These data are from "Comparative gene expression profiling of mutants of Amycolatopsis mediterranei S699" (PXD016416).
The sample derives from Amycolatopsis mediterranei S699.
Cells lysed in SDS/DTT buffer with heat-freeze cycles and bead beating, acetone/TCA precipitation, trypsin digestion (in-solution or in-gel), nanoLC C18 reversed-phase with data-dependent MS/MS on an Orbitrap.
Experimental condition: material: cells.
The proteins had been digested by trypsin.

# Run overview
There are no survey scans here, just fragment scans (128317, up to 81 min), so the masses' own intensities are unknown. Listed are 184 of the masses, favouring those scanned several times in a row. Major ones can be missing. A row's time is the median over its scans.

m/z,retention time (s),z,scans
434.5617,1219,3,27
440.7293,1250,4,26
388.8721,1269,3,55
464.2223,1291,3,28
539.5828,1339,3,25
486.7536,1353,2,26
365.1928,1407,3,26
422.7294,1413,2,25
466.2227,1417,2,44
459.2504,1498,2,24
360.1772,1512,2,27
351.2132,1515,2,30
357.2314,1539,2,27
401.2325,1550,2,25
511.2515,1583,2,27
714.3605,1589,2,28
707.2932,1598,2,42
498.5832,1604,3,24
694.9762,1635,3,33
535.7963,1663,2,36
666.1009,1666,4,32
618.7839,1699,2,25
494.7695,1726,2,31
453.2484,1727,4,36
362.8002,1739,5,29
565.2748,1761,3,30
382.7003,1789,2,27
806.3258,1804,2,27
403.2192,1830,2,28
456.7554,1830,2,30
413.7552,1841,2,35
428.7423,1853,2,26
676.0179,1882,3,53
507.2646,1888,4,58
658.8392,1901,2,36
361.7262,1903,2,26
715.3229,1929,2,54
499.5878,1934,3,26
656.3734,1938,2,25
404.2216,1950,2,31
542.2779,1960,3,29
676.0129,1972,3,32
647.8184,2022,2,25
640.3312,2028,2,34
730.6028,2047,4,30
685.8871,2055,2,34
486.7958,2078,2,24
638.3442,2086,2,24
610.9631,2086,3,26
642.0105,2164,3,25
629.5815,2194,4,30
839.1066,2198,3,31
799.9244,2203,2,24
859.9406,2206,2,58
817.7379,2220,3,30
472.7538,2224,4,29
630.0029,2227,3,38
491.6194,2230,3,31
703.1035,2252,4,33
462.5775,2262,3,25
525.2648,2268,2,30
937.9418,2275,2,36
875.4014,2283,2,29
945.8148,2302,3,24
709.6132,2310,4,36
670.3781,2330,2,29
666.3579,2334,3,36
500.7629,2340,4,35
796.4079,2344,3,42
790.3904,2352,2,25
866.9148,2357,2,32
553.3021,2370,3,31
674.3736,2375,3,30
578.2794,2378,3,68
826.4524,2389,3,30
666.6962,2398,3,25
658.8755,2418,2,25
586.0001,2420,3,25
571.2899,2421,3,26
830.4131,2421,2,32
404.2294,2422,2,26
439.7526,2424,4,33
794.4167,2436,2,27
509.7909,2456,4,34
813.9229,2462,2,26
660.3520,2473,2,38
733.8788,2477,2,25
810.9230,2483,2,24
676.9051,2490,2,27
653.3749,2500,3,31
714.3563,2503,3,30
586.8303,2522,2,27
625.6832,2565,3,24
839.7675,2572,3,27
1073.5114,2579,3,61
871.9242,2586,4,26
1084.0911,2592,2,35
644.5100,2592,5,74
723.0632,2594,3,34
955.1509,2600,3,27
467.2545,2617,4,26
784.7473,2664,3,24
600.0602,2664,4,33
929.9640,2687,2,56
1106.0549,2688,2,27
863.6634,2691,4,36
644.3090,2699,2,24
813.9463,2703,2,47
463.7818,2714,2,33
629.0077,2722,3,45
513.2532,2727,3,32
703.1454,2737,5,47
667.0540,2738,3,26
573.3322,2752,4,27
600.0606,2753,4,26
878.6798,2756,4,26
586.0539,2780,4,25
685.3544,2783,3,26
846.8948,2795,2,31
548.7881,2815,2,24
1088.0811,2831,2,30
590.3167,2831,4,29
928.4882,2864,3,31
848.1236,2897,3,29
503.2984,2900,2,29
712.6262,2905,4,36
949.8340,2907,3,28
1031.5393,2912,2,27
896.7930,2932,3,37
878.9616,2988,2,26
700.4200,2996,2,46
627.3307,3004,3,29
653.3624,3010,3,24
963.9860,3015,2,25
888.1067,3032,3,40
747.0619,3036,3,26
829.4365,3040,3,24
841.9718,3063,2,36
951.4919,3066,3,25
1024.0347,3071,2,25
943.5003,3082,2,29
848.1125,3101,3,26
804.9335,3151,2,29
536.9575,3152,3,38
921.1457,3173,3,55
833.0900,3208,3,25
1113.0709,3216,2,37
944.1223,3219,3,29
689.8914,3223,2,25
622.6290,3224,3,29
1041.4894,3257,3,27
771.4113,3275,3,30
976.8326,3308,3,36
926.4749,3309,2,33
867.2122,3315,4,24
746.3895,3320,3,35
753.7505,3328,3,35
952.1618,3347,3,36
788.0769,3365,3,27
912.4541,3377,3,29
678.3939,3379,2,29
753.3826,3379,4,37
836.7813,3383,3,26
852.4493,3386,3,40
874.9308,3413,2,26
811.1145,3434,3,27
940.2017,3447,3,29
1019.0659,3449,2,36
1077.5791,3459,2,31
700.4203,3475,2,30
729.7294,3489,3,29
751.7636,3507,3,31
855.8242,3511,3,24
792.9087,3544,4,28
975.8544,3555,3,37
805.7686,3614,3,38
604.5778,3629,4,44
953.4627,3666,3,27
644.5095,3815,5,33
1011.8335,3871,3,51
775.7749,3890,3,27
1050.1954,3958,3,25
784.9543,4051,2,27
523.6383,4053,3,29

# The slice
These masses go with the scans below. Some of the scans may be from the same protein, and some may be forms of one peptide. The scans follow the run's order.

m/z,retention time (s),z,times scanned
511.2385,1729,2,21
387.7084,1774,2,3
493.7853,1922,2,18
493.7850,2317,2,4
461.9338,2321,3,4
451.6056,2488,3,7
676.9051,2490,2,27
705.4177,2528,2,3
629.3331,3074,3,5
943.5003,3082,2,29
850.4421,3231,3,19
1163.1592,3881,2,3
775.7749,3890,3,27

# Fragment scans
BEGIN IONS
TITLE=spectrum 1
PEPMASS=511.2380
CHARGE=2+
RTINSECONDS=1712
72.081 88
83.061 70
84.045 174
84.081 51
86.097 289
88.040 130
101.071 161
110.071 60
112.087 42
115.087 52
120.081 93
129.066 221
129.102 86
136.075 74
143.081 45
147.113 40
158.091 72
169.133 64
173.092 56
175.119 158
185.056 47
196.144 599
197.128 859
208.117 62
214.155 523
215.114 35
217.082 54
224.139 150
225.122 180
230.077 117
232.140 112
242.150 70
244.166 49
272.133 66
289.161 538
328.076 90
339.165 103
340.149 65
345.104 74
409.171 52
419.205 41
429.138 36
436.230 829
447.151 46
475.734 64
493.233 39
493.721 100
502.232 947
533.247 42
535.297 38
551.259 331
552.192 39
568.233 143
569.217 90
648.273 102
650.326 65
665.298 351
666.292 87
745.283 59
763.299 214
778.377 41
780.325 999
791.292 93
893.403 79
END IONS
Putative peptide: QIDNDFGGR
Conf.: 99%
Alternatives: nothing close
Fragment ions: {"175.119": "y1", "232.140": "y2", "289.161": "y3", "436.230": "y4", "551.259": "y5", "665.298": "y6", "780.325": "y7", "893.403": "y8", "242.150": "b2", "158.091": "y1-NH3", "215.114": "y2-NH3", "272.133": "y3-NH3", "419.205": "y4-NH3", "533.247": "y5-H2O", "648.273": "y6-NH3", "763.299": "y7-NH3", "224.139": "b2-H2O", "225.122": "b2-NH3", "339.165": "b3-H2O", "340.149": "b3-NH3", "568.233": "b5-H2O", "569.217": "b5-NH3", "101.071": "a1", "214.155": "a2", "502.232": "prec-H2O++", "230.077": "int. DN", "345.104": "int. DND", "84.045": "imm. Q-NH3", "86.097": "imm. L/I", "88.040": "imm. D", "112.087": "imm. R-NH3", "120.081": "imm. F"}

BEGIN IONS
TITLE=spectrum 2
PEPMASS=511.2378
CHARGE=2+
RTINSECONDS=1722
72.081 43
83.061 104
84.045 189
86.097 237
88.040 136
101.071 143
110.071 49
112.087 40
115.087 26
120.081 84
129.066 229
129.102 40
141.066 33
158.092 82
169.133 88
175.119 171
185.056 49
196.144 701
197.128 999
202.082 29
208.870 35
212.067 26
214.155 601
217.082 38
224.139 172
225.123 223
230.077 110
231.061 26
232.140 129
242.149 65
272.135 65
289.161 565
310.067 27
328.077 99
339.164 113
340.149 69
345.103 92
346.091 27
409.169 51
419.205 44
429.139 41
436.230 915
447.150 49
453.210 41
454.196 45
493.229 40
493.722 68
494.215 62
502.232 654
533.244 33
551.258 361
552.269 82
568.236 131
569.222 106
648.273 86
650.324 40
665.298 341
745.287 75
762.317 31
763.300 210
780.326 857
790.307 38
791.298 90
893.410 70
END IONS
Same precursor as scan 1 and at about the same time. The peaks in common include scan 1's y1, y2, y3, y4, y5, y6, y7 and y8.
Putative peptide: QIDNDFGGR
Conf.: 99%
Alternatives: nothing close
Fragment ions: {"175.119": "y1", "232.140": "y2", "289.161": "y3", "436.230": "y4", "551.258": "y5", "665.298": "y6", "780.326": "y7", "893.410": "y8", "242.149": "b2", "158.092": "y1-NH3", "272.135": "y3-NH3", "419.205": "y4-NH3", "533.244": "y5-H2O", "648.273": "y6-NH3", "762.317": "y7-H2O", "763.300": "y7-NH3", "224.139": "b2-H2O", "225.123": "b2-NH3", "339.164": "b3-H2O", "340.149": "b3-NH3", "453.210": "b4-H2O", "454.196": "b4-NH3", "568.236": "b5-H2O", "569.222": "b5-NH3", "101.071": "a1", "214.155": "a2", "502.232": "prec-H2O++", "202.082": "int. DN-CO", "230.077": "int. DN", "345.103": "int. DND", "84.045": "imm. Q-NH3", "86.097": "imm. L/I", "88.040": "imm. D", "112.087": "imm. R-NH3", "120.081": "imm. F"}

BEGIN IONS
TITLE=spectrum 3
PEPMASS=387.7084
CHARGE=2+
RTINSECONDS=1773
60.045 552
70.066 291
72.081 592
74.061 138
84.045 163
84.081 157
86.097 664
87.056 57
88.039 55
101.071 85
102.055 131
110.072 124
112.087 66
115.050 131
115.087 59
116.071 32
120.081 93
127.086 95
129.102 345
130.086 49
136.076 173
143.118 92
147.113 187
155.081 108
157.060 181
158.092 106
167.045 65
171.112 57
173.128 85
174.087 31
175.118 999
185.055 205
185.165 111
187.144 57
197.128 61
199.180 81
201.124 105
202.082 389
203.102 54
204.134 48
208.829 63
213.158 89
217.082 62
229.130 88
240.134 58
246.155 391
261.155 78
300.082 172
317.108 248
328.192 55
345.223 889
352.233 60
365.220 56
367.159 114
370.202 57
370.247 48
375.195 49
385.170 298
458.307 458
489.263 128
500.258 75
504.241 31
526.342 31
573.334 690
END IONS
Putative peptide: SNDLVAR
Conf.: 98%
Alternatives: nothing close
Fragment ions: {"175.118": "y1", "246.155": "y2", "345.223": "y3", "458.307": "y4", "573.334": "y5", "202.082": "b2", "317.108": "b3", "158.092": "y1-NH3", "229.130": "y2-NH3", "185.055": "b2-NH3", "300.082": "b3-NH3", "60.045": "a1", "174.087": "a2", "143.118": "int. VA-CO", "171.112": "int. VA", "185.165": "int. LV-CO", "213.158": "int. LV", "72.081": "imm. V", "86.097": "imm. L/I", "87.056": "imm. N", "88.039": "imm. D", "112.087": "imm. R-NH3"}

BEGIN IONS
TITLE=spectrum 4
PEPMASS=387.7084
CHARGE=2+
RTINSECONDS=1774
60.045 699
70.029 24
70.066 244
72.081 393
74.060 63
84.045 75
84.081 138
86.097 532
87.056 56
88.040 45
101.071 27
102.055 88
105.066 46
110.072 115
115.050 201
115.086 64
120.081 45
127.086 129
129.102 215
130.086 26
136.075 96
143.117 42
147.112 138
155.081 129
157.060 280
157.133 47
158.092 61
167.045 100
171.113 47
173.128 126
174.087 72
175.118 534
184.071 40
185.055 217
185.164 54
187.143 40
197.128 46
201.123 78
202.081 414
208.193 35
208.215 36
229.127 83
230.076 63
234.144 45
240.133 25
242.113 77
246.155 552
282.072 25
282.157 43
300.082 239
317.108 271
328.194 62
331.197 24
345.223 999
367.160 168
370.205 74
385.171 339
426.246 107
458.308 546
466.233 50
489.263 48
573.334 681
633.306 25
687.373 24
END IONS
Same precursor as scan 3 and at about the same time. Shared peaks include that scan's b2, b3, y1, y2, y3, y4 and y5.
Putative peptide: SNDLVAR
Conf.: 99%
Alternatives: nothing close
Fragment ions: {"175.118": "y1", "246.155": "y2", "345.223": "y3", "458.308": "y4", "573.334": "y5", "687.373": "y6", "202.081": "b2", "317.108": "b3", "158.092": "y1-NH3", "229.127": "y2-NH3", "328.194": "y3-NH3", "184.071": "b2-H2O", "185.055": "b2-NH3", "300.082": "b3-NH3", "60.045": "a1", "174.087": "a2", "143.117": "int. VA-CO", "171.113": "int. VA", "230.076": "int. ND", "72.081": "imm. V", "86.097": "imm. L/I", "87.056": "imm. N", "88.040": "imm. D"}

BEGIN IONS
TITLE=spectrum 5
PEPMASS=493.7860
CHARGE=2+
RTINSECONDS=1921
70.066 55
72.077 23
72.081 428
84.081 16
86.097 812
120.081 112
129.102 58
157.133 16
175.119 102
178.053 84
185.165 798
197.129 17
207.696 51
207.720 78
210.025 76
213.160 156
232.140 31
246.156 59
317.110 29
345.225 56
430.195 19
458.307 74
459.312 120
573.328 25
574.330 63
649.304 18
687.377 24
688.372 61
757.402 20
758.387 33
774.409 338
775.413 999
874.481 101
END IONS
Against scan 3, this peptide measures about 212.16 Da heavier. The peaks in common include scan 3's y1, y2, y3 and y4.
Putative peptide: LVSNDLVAR
Conf.: 99%
Alternatives: nothing close
Fragment ions: {"175.119": "y1", "246.156": "y2", "345.225": "y3", "458.307": "y4", "687.377": "y6", "774.409": "y7", "213.160": "b2", "185.165": "a2", "317.110": "int. SND", "430.195": "int. SNDL", "72.081": "imm. V", "86.097": "imm. L/I"}

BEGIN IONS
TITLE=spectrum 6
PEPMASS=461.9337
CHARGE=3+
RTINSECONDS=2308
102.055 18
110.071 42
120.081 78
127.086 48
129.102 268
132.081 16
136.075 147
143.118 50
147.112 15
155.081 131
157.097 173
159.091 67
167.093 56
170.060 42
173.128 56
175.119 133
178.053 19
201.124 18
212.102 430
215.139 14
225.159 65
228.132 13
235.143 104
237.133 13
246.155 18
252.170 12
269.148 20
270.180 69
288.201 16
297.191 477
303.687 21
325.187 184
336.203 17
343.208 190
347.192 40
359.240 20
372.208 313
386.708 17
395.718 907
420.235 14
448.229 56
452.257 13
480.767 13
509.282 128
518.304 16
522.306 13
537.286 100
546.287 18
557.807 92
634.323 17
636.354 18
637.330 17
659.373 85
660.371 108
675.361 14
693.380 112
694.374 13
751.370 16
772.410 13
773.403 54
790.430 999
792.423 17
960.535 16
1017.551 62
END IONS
Putative peptide: GVLPGGIPGVH[Carbamidomethyl]PAR
Conf.: 90%
Alternatives: nothing close
Fragment ions: {"175.119": "y1", "246.155": "y2", "343.208": "y3", "537.286": "y4", "269.148": "y4++", "636.354": "y5", "693.380": "y6", "347.192": "y6++", "790.430": "y7", "395.718": "y7++", "452.257": "y8++", "960.535": "y9", "480.767": "y9++", "1017.551": "y10", "509.282": "y10++", "557.807": "y11++", "372.208": "y11+++", "157.097": "b2", "270.180": "b3", "773.403": "y7-NH3", "252.170": "b3-H2O", "129.102": "a2", "127.086": "int. PG-CO", "155.081": "int. PG", "212.102": "int. PGG", "228.132": "int. GGI", "325.187": "int. LPGG", "448.229": "int. PGVH[Carbamidomethyl]", "110.071": "imm. H"}

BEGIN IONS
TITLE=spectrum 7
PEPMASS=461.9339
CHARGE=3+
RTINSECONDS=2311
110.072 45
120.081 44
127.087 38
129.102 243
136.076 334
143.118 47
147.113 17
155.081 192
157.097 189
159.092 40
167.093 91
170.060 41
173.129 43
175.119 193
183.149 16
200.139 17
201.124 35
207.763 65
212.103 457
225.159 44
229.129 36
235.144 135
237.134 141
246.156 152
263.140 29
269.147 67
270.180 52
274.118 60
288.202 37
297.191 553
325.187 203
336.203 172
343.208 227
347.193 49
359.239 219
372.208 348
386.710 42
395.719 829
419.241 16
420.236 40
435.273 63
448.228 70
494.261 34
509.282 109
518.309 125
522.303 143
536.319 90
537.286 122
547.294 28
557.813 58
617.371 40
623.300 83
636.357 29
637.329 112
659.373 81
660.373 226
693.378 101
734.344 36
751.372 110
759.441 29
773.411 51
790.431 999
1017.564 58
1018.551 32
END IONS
The same precursor as scan 6 and at about the same time. Recurring here: scan 6's y6, y6++, y7, y7++, y10, y10++, y11++ and y11+++.
Putative peptide: GVLPGGIPGVH[Carbamidomethyl]PAR
Conf.: 90%
Alternatives: nothing close
Fragment ions: {"175.119": "y1", "246.156": "y2", "343.208": "y3", "537.286": "y4", "269.147": "y4++", "636.357": "y5", "693.378": "y6", "347.193": "y6++", "790.431": "y7", "395.719": "y7++", "1017.564": "y10", "509.282": "y10++", "557.813": "y11++", "372.208": "y11+++", "157.097": "b2", "270.180": "b3", "229.129": "y2-NH3", "773.411": "y7-NH3", "129.102": "a2", "127.087": "int. PG-CO", "155.081": "int. PG", "212.103": "int. PGG", "325.187": "int. LPGG", "448.228": "int. PGVH[Carbamidomethyl]", "110.072": "imm. H"}

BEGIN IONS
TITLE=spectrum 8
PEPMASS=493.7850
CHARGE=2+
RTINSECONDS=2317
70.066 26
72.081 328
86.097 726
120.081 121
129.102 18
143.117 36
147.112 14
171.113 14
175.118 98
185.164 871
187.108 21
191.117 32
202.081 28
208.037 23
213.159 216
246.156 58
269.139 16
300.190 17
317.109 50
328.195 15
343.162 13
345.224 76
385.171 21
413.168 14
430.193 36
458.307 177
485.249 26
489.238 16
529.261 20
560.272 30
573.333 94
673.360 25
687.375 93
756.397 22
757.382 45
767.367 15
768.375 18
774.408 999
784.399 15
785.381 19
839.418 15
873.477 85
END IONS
The same precursor as scan 5, but 7 min later. The peaks in common include that scan's b2, y1, y2, y3, y4, y6 and y7.
Putative peptide: LVSNDLVAR
Conf.: 99%
Alternatives: nothing close
Fragment ions: {"175.118": "y1", "246.156": "y2", "345.224": "y3", "458.307": "y4", "573.333": "y5", "687.375": "y6", "774.408": "y7", "873.477": "y8", "213.159": "b2", "300.190": "b3", "529.261": "b5", "328.195": "y3-NH3", "756.397": "y7-H2O", "757.382": "y7-NH3", "185.164": "a2", "143.117": "int. VA-CO", "171.113": "int. VA", "187.108": "int. VS", "202.081": "int. SN", "317.109": "int. SND", "343.162": "int. NDL", "430.193": "int. SNDL", "72.081": "imm. V", "86.097": "imm. L/I"}

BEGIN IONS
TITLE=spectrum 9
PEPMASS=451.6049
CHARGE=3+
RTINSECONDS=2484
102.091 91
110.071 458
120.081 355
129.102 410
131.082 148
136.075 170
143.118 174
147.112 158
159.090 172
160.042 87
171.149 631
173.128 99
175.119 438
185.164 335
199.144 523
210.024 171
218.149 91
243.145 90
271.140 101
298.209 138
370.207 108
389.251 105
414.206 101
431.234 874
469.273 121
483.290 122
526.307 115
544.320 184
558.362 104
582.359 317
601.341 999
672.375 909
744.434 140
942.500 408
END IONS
Putative peptide: VVVIGGGVAGLNAAR
Conf.: 99%
Alternatives: nothing close
Fragment ions: {"175.119": "y1", "431.234": "y4", "544.320": "y5", "601.341": "y6", "672.375": "y7", "942.500": "y11", "199.144": "b2", "298.209": "b3", "582.359": "b7", "414.206": "y4-NH3", "171.149": "a2", "271.140": "int. GGGV", "370.207": "int. LNAA"}

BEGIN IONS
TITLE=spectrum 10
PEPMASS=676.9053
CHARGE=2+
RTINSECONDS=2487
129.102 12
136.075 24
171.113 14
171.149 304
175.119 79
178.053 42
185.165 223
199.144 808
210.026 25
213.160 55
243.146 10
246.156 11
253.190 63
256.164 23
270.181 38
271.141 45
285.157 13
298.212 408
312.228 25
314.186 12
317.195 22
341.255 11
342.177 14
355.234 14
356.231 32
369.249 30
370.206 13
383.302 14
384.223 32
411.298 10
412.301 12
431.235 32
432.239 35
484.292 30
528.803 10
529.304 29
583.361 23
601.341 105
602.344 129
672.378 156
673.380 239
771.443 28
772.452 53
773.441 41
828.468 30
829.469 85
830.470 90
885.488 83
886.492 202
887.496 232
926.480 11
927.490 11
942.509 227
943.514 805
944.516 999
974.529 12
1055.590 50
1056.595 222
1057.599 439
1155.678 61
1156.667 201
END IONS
Same neutral mass as scan 9, at another charge and at about the same time. Recurring here: scan 9's b2, b3, y1, y4, y6, y7 and y11.
Putative peptide: VVVIGGGVAGLNAAR
Conf.: 99%
Alternatives: nothing close
Fragment ions: {"175.119": "y1", "246.156": "y2", "317.195": "y3", "431.235": "y4", "601.341": "y6", "672.378": "y7", "771.443": "y8", "828.468": "y9", "885.488": "y10", "942.509": "y11", "1055.590": "y12", "199.144": "b2", "298.212": "b3", "411.298": "b4", "171.149": "a2", "383.302": "a4", "270.181": "int. VIG", "271.141": "int. GGGV", "285.157": "int. GLN", "312.228": "int. VVI", "369.249": "int. VVIG", "370.206": "int. LNAA"}

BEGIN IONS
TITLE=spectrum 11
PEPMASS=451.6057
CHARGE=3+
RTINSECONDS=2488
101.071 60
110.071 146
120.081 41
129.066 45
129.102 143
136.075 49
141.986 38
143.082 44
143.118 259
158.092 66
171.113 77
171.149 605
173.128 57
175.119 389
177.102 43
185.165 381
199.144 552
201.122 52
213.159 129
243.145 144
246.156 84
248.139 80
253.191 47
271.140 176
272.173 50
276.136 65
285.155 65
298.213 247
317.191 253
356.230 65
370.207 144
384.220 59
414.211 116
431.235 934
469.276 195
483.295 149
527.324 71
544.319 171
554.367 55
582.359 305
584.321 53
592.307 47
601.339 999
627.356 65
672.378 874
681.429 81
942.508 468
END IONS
Same neutral mass as scan 10, at another charge and at about the same time. Recurring here: scan 10's b3, y1, y2, y3, y4, y6, y7 and y11.
Putative peptide: VVVIGGGVAGLNAAR
Conf.: 99%
Alternatives: nothing close
Fragment ions: {"175.119": "y1", "246.156": "y2", "317.191": "y3", "431.235": "y4", "544.319": "y5", "601.339": "y6", "672.378": "y7", "942.508": "y11", "199.144": "b2", "298.213": "b3", "582.359": "b7", "681.429": "b8", "158.092": "y1-NH3", "414.211": "y4-NH3", "584.321": "y6-NH3", "171.149": "a2", "554.367": "a7", "101.071": "int. AG-CO", "129.066": "int. AG", "143.082": "int. AA", "143.118": "int. IG-CO", "171.113": "int. IG", "185.165": "int. VI-CO", "213.159": "int. VI", "271.140": "int. GGGV", "285.155": "int. GLN", "370.207": "int. LNAA"}

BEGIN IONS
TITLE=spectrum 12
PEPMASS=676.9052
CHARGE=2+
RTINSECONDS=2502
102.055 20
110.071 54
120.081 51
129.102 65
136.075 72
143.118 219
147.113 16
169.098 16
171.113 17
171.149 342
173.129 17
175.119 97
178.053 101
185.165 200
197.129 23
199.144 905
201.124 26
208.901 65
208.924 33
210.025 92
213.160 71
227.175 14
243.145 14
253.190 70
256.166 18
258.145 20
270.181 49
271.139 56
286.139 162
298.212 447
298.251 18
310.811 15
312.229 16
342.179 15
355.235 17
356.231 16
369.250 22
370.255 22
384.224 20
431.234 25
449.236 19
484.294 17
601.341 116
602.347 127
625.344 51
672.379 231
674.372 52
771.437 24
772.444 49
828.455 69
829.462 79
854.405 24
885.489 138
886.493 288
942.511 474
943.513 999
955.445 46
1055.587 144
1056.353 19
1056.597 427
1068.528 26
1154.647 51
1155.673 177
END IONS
Same precursor as scan 10 and at about the same time. Shared peaks include scan 10's y1, y4, y6, y7, y8, y10, y11 and y12.
Putative peptide: VVVIGGGVAGLNAAR
Conf.: 99%
Alternatives: nothing close
Fragment ions: {"175.119": "y1", "431.234": "y4", "601.341": "y6", "672.379": "y7", "771.437": "y8", "885.489": "y10", "942.511": "y11", "1055.587": "y12", "199.144": "b2", "298.212": "b3", "171.149": "a2", "143.118": "int. IG-CO", "171.113": "int. IG", "185.165": "int. VI-CO", "213.160": "int. VI", "270.181": "int. VIG", "271.139": "int. GGGV", "312.229": "int. VVI", "369.250": "int. VVIG"}

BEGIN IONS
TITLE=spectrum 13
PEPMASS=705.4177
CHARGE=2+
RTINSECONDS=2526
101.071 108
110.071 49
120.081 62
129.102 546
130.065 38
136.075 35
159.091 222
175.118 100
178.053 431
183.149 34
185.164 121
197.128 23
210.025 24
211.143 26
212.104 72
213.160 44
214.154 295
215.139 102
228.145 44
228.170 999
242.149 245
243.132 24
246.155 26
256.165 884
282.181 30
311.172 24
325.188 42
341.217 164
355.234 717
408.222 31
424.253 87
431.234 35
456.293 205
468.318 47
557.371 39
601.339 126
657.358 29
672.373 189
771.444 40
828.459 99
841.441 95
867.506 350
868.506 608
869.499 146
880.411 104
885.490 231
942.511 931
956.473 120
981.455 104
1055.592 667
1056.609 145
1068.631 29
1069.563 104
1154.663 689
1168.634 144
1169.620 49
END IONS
Against scan 10, this peptide measures about 57.02 Da heavier. The peaks in common include that scan's y4, y6, y7, y8, y9, y10, y11 and y12. Moved by the same mass: that scan's b2 to 256.165, b3 to 355.234, b4 to 468.318.
Putative peptide: [Carbamidomethyl]-VVVIGGGVAGLNAAR
Conf.: 65%
Alternatives: nothing close
Fragment ions: {"175.118": "y1", "246.155": "y2", "431.234": "y4", "601.339": "y6", "672.373": "y7", "771.444": "y8", "828.459": "y9", "885.490": "y10", "942.511": "y11", "1055.592": "y12", "1154.663": "y13", "256.165": "b2", "355.234": "b3", "468.318": "b4", "228.145": "y2-H2O", "129.102": "a1", "228.170": "a2", "185.164": "int. VI-CO", "213.160": "int. VI", "242.149": "int. AGL", "341.217": "int. VAGL"}

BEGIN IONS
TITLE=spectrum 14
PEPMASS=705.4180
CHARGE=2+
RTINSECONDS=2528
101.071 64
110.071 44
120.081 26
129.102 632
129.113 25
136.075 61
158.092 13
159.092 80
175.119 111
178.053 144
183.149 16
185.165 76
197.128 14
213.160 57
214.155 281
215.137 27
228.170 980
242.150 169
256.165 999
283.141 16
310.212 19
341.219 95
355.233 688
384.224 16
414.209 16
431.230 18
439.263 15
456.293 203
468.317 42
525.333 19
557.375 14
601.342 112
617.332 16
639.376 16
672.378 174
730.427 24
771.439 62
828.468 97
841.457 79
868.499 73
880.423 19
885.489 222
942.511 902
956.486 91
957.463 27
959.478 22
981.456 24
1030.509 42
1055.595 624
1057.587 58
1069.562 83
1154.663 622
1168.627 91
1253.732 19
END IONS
Compared with scan 10, this peptide measures about 57.03 Da heavier. The peaks in common include that scan's y1, y6, y7, y8, y9, y10, y11 and y12. Shifted by that mass: that scan's b2 to 256.165, b3 to 355.233, b4 to 468.317.
Putative peptide: [Carbamidomethyl]-VVVIGGGVAGLNAAR
Conf.: 85%
Alternatives: nothing close
Fragment ions: {"175.119": "y1", "601.342": "y6", "672.378": "y7", "771.439": "y8", "828.468": "y9", "885.489": "y10", "942.511": "y11", "1055.595": "y12", "1154.663": "y13", "1253.732": "y14", "256.165": "b2", "355.233": "b3", "468.317": "b4", "639.376": "b7", "158.092": "y1-NH3", "414.209": "y4-NH3", "129.102": "a1", "228.170": "a2", "185.165": "int. VI-CO", "213.160": "int. VI", "242.150": "int. AGL", "341.219": "int. VAGL", "129.113": "imm. R"}

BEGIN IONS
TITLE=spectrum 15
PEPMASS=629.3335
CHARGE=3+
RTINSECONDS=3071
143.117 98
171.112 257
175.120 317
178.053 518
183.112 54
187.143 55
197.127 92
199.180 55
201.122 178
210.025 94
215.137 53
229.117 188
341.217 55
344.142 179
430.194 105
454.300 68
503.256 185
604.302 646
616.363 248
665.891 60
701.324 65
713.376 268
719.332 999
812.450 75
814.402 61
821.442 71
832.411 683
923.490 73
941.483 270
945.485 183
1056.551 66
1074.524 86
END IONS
Putative peptide: VALGLGSDVEILDTNVDR
Conf.: 99%
Alternatives: nothing close
Fragment ions: {"175.120": "y1", "503.256": "y4", "604.302": "y5", "719.332": "y6", "832.411": "y7", "945.485": "y8", "1074.524": "y9", "171.112": "b2", "341.217": "b4", "454.300": "b5", "713.376": "b8", "812.450": "b9", "941.483": "b10", "701.324": "y6-H2O", "814.402": "y7-H2O", "1056.551": "y9-H2O", "923.490": "b10-H2O", "143.117": "a2", "201.122": "int. VE-CO", "229.117": "int. VE", "344.142": "int. DVE", "430.194": "int. DTNV"}

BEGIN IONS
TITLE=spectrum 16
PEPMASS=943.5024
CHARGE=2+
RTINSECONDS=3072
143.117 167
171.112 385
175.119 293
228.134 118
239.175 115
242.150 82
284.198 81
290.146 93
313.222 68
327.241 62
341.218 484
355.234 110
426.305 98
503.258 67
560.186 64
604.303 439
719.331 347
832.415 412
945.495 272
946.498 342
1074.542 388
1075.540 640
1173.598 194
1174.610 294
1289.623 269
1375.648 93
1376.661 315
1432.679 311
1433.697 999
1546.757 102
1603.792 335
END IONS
The same neutral mass as scan 15, at another charge and at about the same time. The peaks in common include scan 15's b4, y1, y4, y5, y6, y7, y8 and y9.
Putative peptide: VALGLGSDVEILDTNVDR
Conf.: 90%
Alternatives: nothing close
Fragment ions: {"175.119": "y1", "290.146": "y2", "503.258": "y4", "604.303": "y5", "719.331": "y6", "832.415": "y7", "945.495": "y8", "1074.542": "y9", "1432.679": "y13", "171.112": "b2", "284.198": "b3", "341.218": "b4", "143.117": "a2", "313.222": "a4", "228.134": "int. GLG", "242.150": "int. ALG", "355.234": "int. ALGL"}

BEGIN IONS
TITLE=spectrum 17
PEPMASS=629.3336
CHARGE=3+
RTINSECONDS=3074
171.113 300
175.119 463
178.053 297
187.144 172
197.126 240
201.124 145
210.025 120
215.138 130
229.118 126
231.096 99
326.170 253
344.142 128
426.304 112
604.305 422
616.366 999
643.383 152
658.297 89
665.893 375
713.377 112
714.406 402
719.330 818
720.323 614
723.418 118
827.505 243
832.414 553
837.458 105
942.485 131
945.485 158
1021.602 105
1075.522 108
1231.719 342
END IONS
The same precursor as scan 15 and at about the same time. The peaks in common include that scan's b2, b8, y1, y5, y6, y7 and y8.
Putative peptide: VALGLGSDVEILDTNVDR
Conf.: 90%
Alternatives: nothing close
Fragment ions: {"175.119": "y1", "604.305": "y5", "719.330": "y6", "832.414": "y7", "945.485": "y8", "171.113": "b2", "713.377": "b8", "344.142": "int. DVE"}

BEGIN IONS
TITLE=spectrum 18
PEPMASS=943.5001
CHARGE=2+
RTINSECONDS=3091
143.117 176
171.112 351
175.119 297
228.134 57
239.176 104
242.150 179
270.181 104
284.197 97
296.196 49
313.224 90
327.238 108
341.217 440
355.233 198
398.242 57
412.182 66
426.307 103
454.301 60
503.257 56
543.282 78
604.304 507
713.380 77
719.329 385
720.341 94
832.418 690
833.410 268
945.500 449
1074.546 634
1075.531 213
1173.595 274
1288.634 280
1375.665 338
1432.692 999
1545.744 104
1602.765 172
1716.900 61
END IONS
The same precursor as scan 16 and at about the same time. Recurring here: scan 16's y1, y4, y5, y6, y7, y8, y9 and y13.
Putative peptide: VALGLGSDVEILDTNVDR
Conf.: 99%
Alternatives: nothing close
Fragment ions: {"175.119": "y1", "503.257": "y4", "604.304": "y5", "719.329": "y6", "832.418": "y7", "945.500": "y8", "1074.546": "y9", "1173.595": "y10", "1288.634": "y11", "1375.665": "y12", "1432.692": "y13", "171.112": "b2", "284.197": "b3", "341.217": "b4", "454.301": "b5", "713.380": "b8", "143.117": "a2", "313.224": "a4", "426.307": "a5", "228.134": "int. GLG", "242.150": "int. ALG", "355.233": "int. ALGL"}

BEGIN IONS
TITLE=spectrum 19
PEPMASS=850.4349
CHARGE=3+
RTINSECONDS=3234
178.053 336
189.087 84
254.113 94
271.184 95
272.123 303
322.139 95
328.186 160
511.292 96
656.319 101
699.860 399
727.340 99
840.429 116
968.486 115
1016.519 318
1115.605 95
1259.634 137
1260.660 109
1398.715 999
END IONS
Putative peptide: TSTYGLTNVTLPYAVQLAEHGWK
Conf.: 90%
Alternatives: nothing close
Fragment ions: {"656.319": "y5", "727.340": "y6", "840.429": "y7", "968.486": "y8", "1398.715": "y12", "699.860": "y12++", "189.087": "b2", "272.123": "b3-H2O", "322.139": "int. TYG"}

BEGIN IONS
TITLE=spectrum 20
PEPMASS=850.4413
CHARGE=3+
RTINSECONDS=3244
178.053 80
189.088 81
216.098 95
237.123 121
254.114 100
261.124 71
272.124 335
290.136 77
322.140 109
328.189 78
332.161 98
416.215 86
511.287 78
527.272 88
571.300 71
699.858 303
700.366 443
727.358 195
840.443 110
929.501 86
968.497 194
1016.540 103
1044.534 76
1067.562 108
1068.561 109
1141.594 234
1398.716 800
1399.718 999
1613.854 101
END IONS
The same precursor as scan 19 and at about the same time. Shared peaks include scan 19's b2, y7, y8, y12 and y12++.
Putative peptide: TSTYGLTNVTLPYAVQLAEHGWK
Conf.: 90%
Alternatives: nothing close
Fragment ions: {"527.272": "y4", "727.358": "y6", "840.443": "y7", "968.497": "y8", "1067.562": "y9", "1398.716": "y12", "699.858": "y12++", "189.088": "b2", "290.136": "b3", "272.124": "b3-H2O", "216.098": "int. TN", "261.124": "int. PY", "322.140": "int. TYG", "332.161": "int. PYA", "416.215": "int. TNVT", "700.366": "y12++ iso1", "1068.561": "y9 iso1", "1399.718": "y12 iso1"}

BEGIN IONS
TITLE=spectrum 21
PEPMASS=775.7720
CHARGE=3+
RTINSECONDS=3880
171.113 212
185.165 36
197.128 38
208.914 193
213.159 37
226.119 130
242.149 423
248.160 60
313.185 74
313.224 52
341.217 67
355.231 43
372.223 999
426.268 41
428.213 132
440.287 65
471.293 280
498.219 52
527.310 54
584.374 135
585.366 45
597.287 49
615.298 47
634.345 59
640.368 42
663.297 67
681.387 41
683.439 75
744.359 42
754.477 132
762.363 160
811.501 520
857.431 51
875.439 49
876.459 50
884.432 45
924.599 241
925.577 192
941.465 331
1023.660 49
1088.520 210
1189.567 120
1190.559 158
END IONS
Putative peptide: FSVEEAVLQADLVIGAVLVPGAK
Conf.: 99%
Alternatives: nothing close
Fragment ions: {"372.223": "y4", "471.293": "y5", "584.374": "y6", "683.439": "y7", "754.477": "y8", "811.501": "y9", "924.599": "y10", "1023.660": "y11", "663.297": "b6", "762.363": "b7", "875.439": "b8", "1189.567": "b11", "744.359": "b7-H2O", "857.431": "b8-H2O", "171.113": "int. AV", "185.165": "int. VL-CO", "197.128": "int. VP", "213.159": "int. VL", "226.119": "int. PGA", "242.149": "int. LQ", "313.185": "int. LQA", "341.217": "int. VLQ", "428.213": "int. LQAD"}

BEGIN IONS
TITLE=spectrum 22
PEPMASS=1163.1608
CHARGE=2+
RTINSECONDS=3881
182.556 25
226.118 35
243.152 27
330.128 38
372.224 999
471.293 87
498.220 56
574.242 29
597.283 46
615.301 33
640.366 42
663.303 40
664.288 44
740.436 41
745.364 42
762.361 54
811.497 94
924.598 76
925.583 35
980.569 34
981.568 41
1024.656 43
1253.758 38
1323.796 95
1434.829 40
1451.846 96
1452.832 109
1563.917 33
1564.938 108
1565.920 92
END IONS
The same neutral mass as scan 21, in a different charge state and at about the same time. The peaks in common include scan 21's b6, b7, y4, y5, y9 and y10.
Putative peptide: FSVEEAVLQADLVIGAVLVPGAK
Conf.: 90%
Alternatives: nothing close
Fragment ions: {"372.224": "y4", "471.293": "y5", "811.497": "y9", "924.598": "y10", "1563.917": "y16", "663.303": "b6", "762.361": "b7", "574.242": "b5-H2O", "226.118": "int. PGA", "330.128": "int. EEA"}

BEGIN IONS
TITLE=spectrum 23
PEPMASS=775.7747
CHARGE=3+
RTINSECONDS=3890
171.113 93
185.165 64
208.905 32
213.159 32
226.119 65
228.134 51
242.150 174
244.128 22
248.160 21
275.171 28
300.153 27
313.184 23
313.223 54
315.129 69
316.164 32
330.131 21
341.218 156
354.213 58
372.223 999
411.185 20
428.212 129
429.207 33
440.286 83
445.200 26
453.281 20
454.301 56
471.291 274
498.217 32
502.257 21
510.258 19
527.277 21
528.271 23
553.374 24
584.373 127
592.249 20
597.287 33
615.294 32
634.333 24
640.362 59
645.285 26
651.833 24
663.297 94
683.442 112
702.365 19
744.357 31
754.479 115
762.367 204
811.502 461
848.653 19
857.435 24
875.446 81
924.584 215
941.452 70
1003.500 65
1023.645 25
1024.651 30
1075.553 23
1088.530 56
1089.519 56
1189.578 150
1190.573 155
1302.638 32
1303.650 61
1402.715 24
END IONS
The same neutral mass as scan 22, at another charge and at about the same time. Shared peaks include scan 22's b6, b7, y4, y5, y9 and y10.
Putative peptide: FSVEEAVLQADLVIGAVLVPGAK
Conf.: 99%
Alternatives: nothing close
Fragment ions: {"275.171": "y3", "372.223": "y4", "471.291": "y5", "584.373": "y6", "683.442": "y7", "754.479": "y8", "811.502": "y9", "924.584": "y10", "1023.645": "y11", "663.297": "b6", "762.367": "b7", "875.446": "b8", "1003.500": "b9", "1189.578": "b11", "1302.638": "b12", "354.213": "y4-H2O", "316.164": "b3-H2O", "445.200": "b4-H2O", "645.285": "b6-H2O", "744.357": "b7-H2O", "857.435": "b8-H2O", "171.113": "int. AV", "185.165": "int. VL-CO", "213.159": "int. VL", "226.119": "int. PGA", "228.134": "int. GAV", "242.150": "int. LQ", "300.153": "int. EAV", "313.184": "int. LQA", "315.129": "int. QAD", "330.131": "int. EEA", "341.218": "int. VLQ", "428.212": "int. LQAD", "1024.651": "y11 iso1", "1190.573": "b11 iso1"}

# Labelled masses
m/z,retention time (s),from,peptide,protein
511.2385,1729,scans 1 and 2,QIDNDFGGR,Alanine dehydrogenase (A0A9R0P5D0)
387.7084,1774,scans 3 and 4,SNDLVAR,Alanine dehydrogenase (A0A9R0P5D0)
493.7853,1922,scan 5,LVSNDLVAR,Alanine dehydrogenase (A0A9R0P5D0)
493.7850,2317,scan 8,LVSNDLVAR,Alanine dehydrogenase (A0A9R0P5D0)
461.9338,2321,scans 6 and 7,GVLPGGIPGVH[Carbamidomethyl]PAR,Alanine dehydrogenase (A0A9R0P5D0)
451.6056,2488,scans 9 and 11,VVVIGGGVAGLNAAR,Alanine dehydrogenase (A0A9R0P5D0)
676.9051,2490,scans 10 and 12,VVVIGGGVAGLNAAR,Alanine dehydrogenase (A0A9R0P5D0)
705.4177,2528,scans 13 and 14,[Carbamidomethyl]-VVVIGGGVAGLNAAR,Alanine dehydrogenase (A0A9R0P5D0)
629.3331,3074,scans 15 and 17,VALGLGSDVEILDTNVDR,Alanine dehydrogenase (A0A9R0P5D0)
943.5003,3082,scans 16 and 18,VALGLGSDVEILDTNVDR,Alanine dehydrogenase (A0A9R0P5D0)
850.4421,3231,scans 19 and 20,TSTYGLTNVTLPYAVQLAEHGWK,Alanine dehydrogenase (A0A9R0P5D0)
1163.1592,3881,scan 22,FSVEEAVLQADLVIGAVLVPGAK,Alanine dehydrogenase (A0A9R0P5D0)
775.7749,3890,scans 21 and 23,FSVEEAVLQADLVIGAVLVPGAK,Alanine dehydrogenase (A0A9R0P5D0)

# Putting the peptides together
- Scans 1, 2, 3, 4, 5, 6, 7, 8, 9, 10, 11, 12, 14, 15, 16, 17, 18, 19, 20, 21, 22 and 23: 8 peptides of Alanine dehydrogenase (RAM_40805, A0A9R0P5D0). These scans cover residues 157-203, 206-214, 223-245, 249-257 and 308-330 of its 371 residues. Scan 13 may belong here too.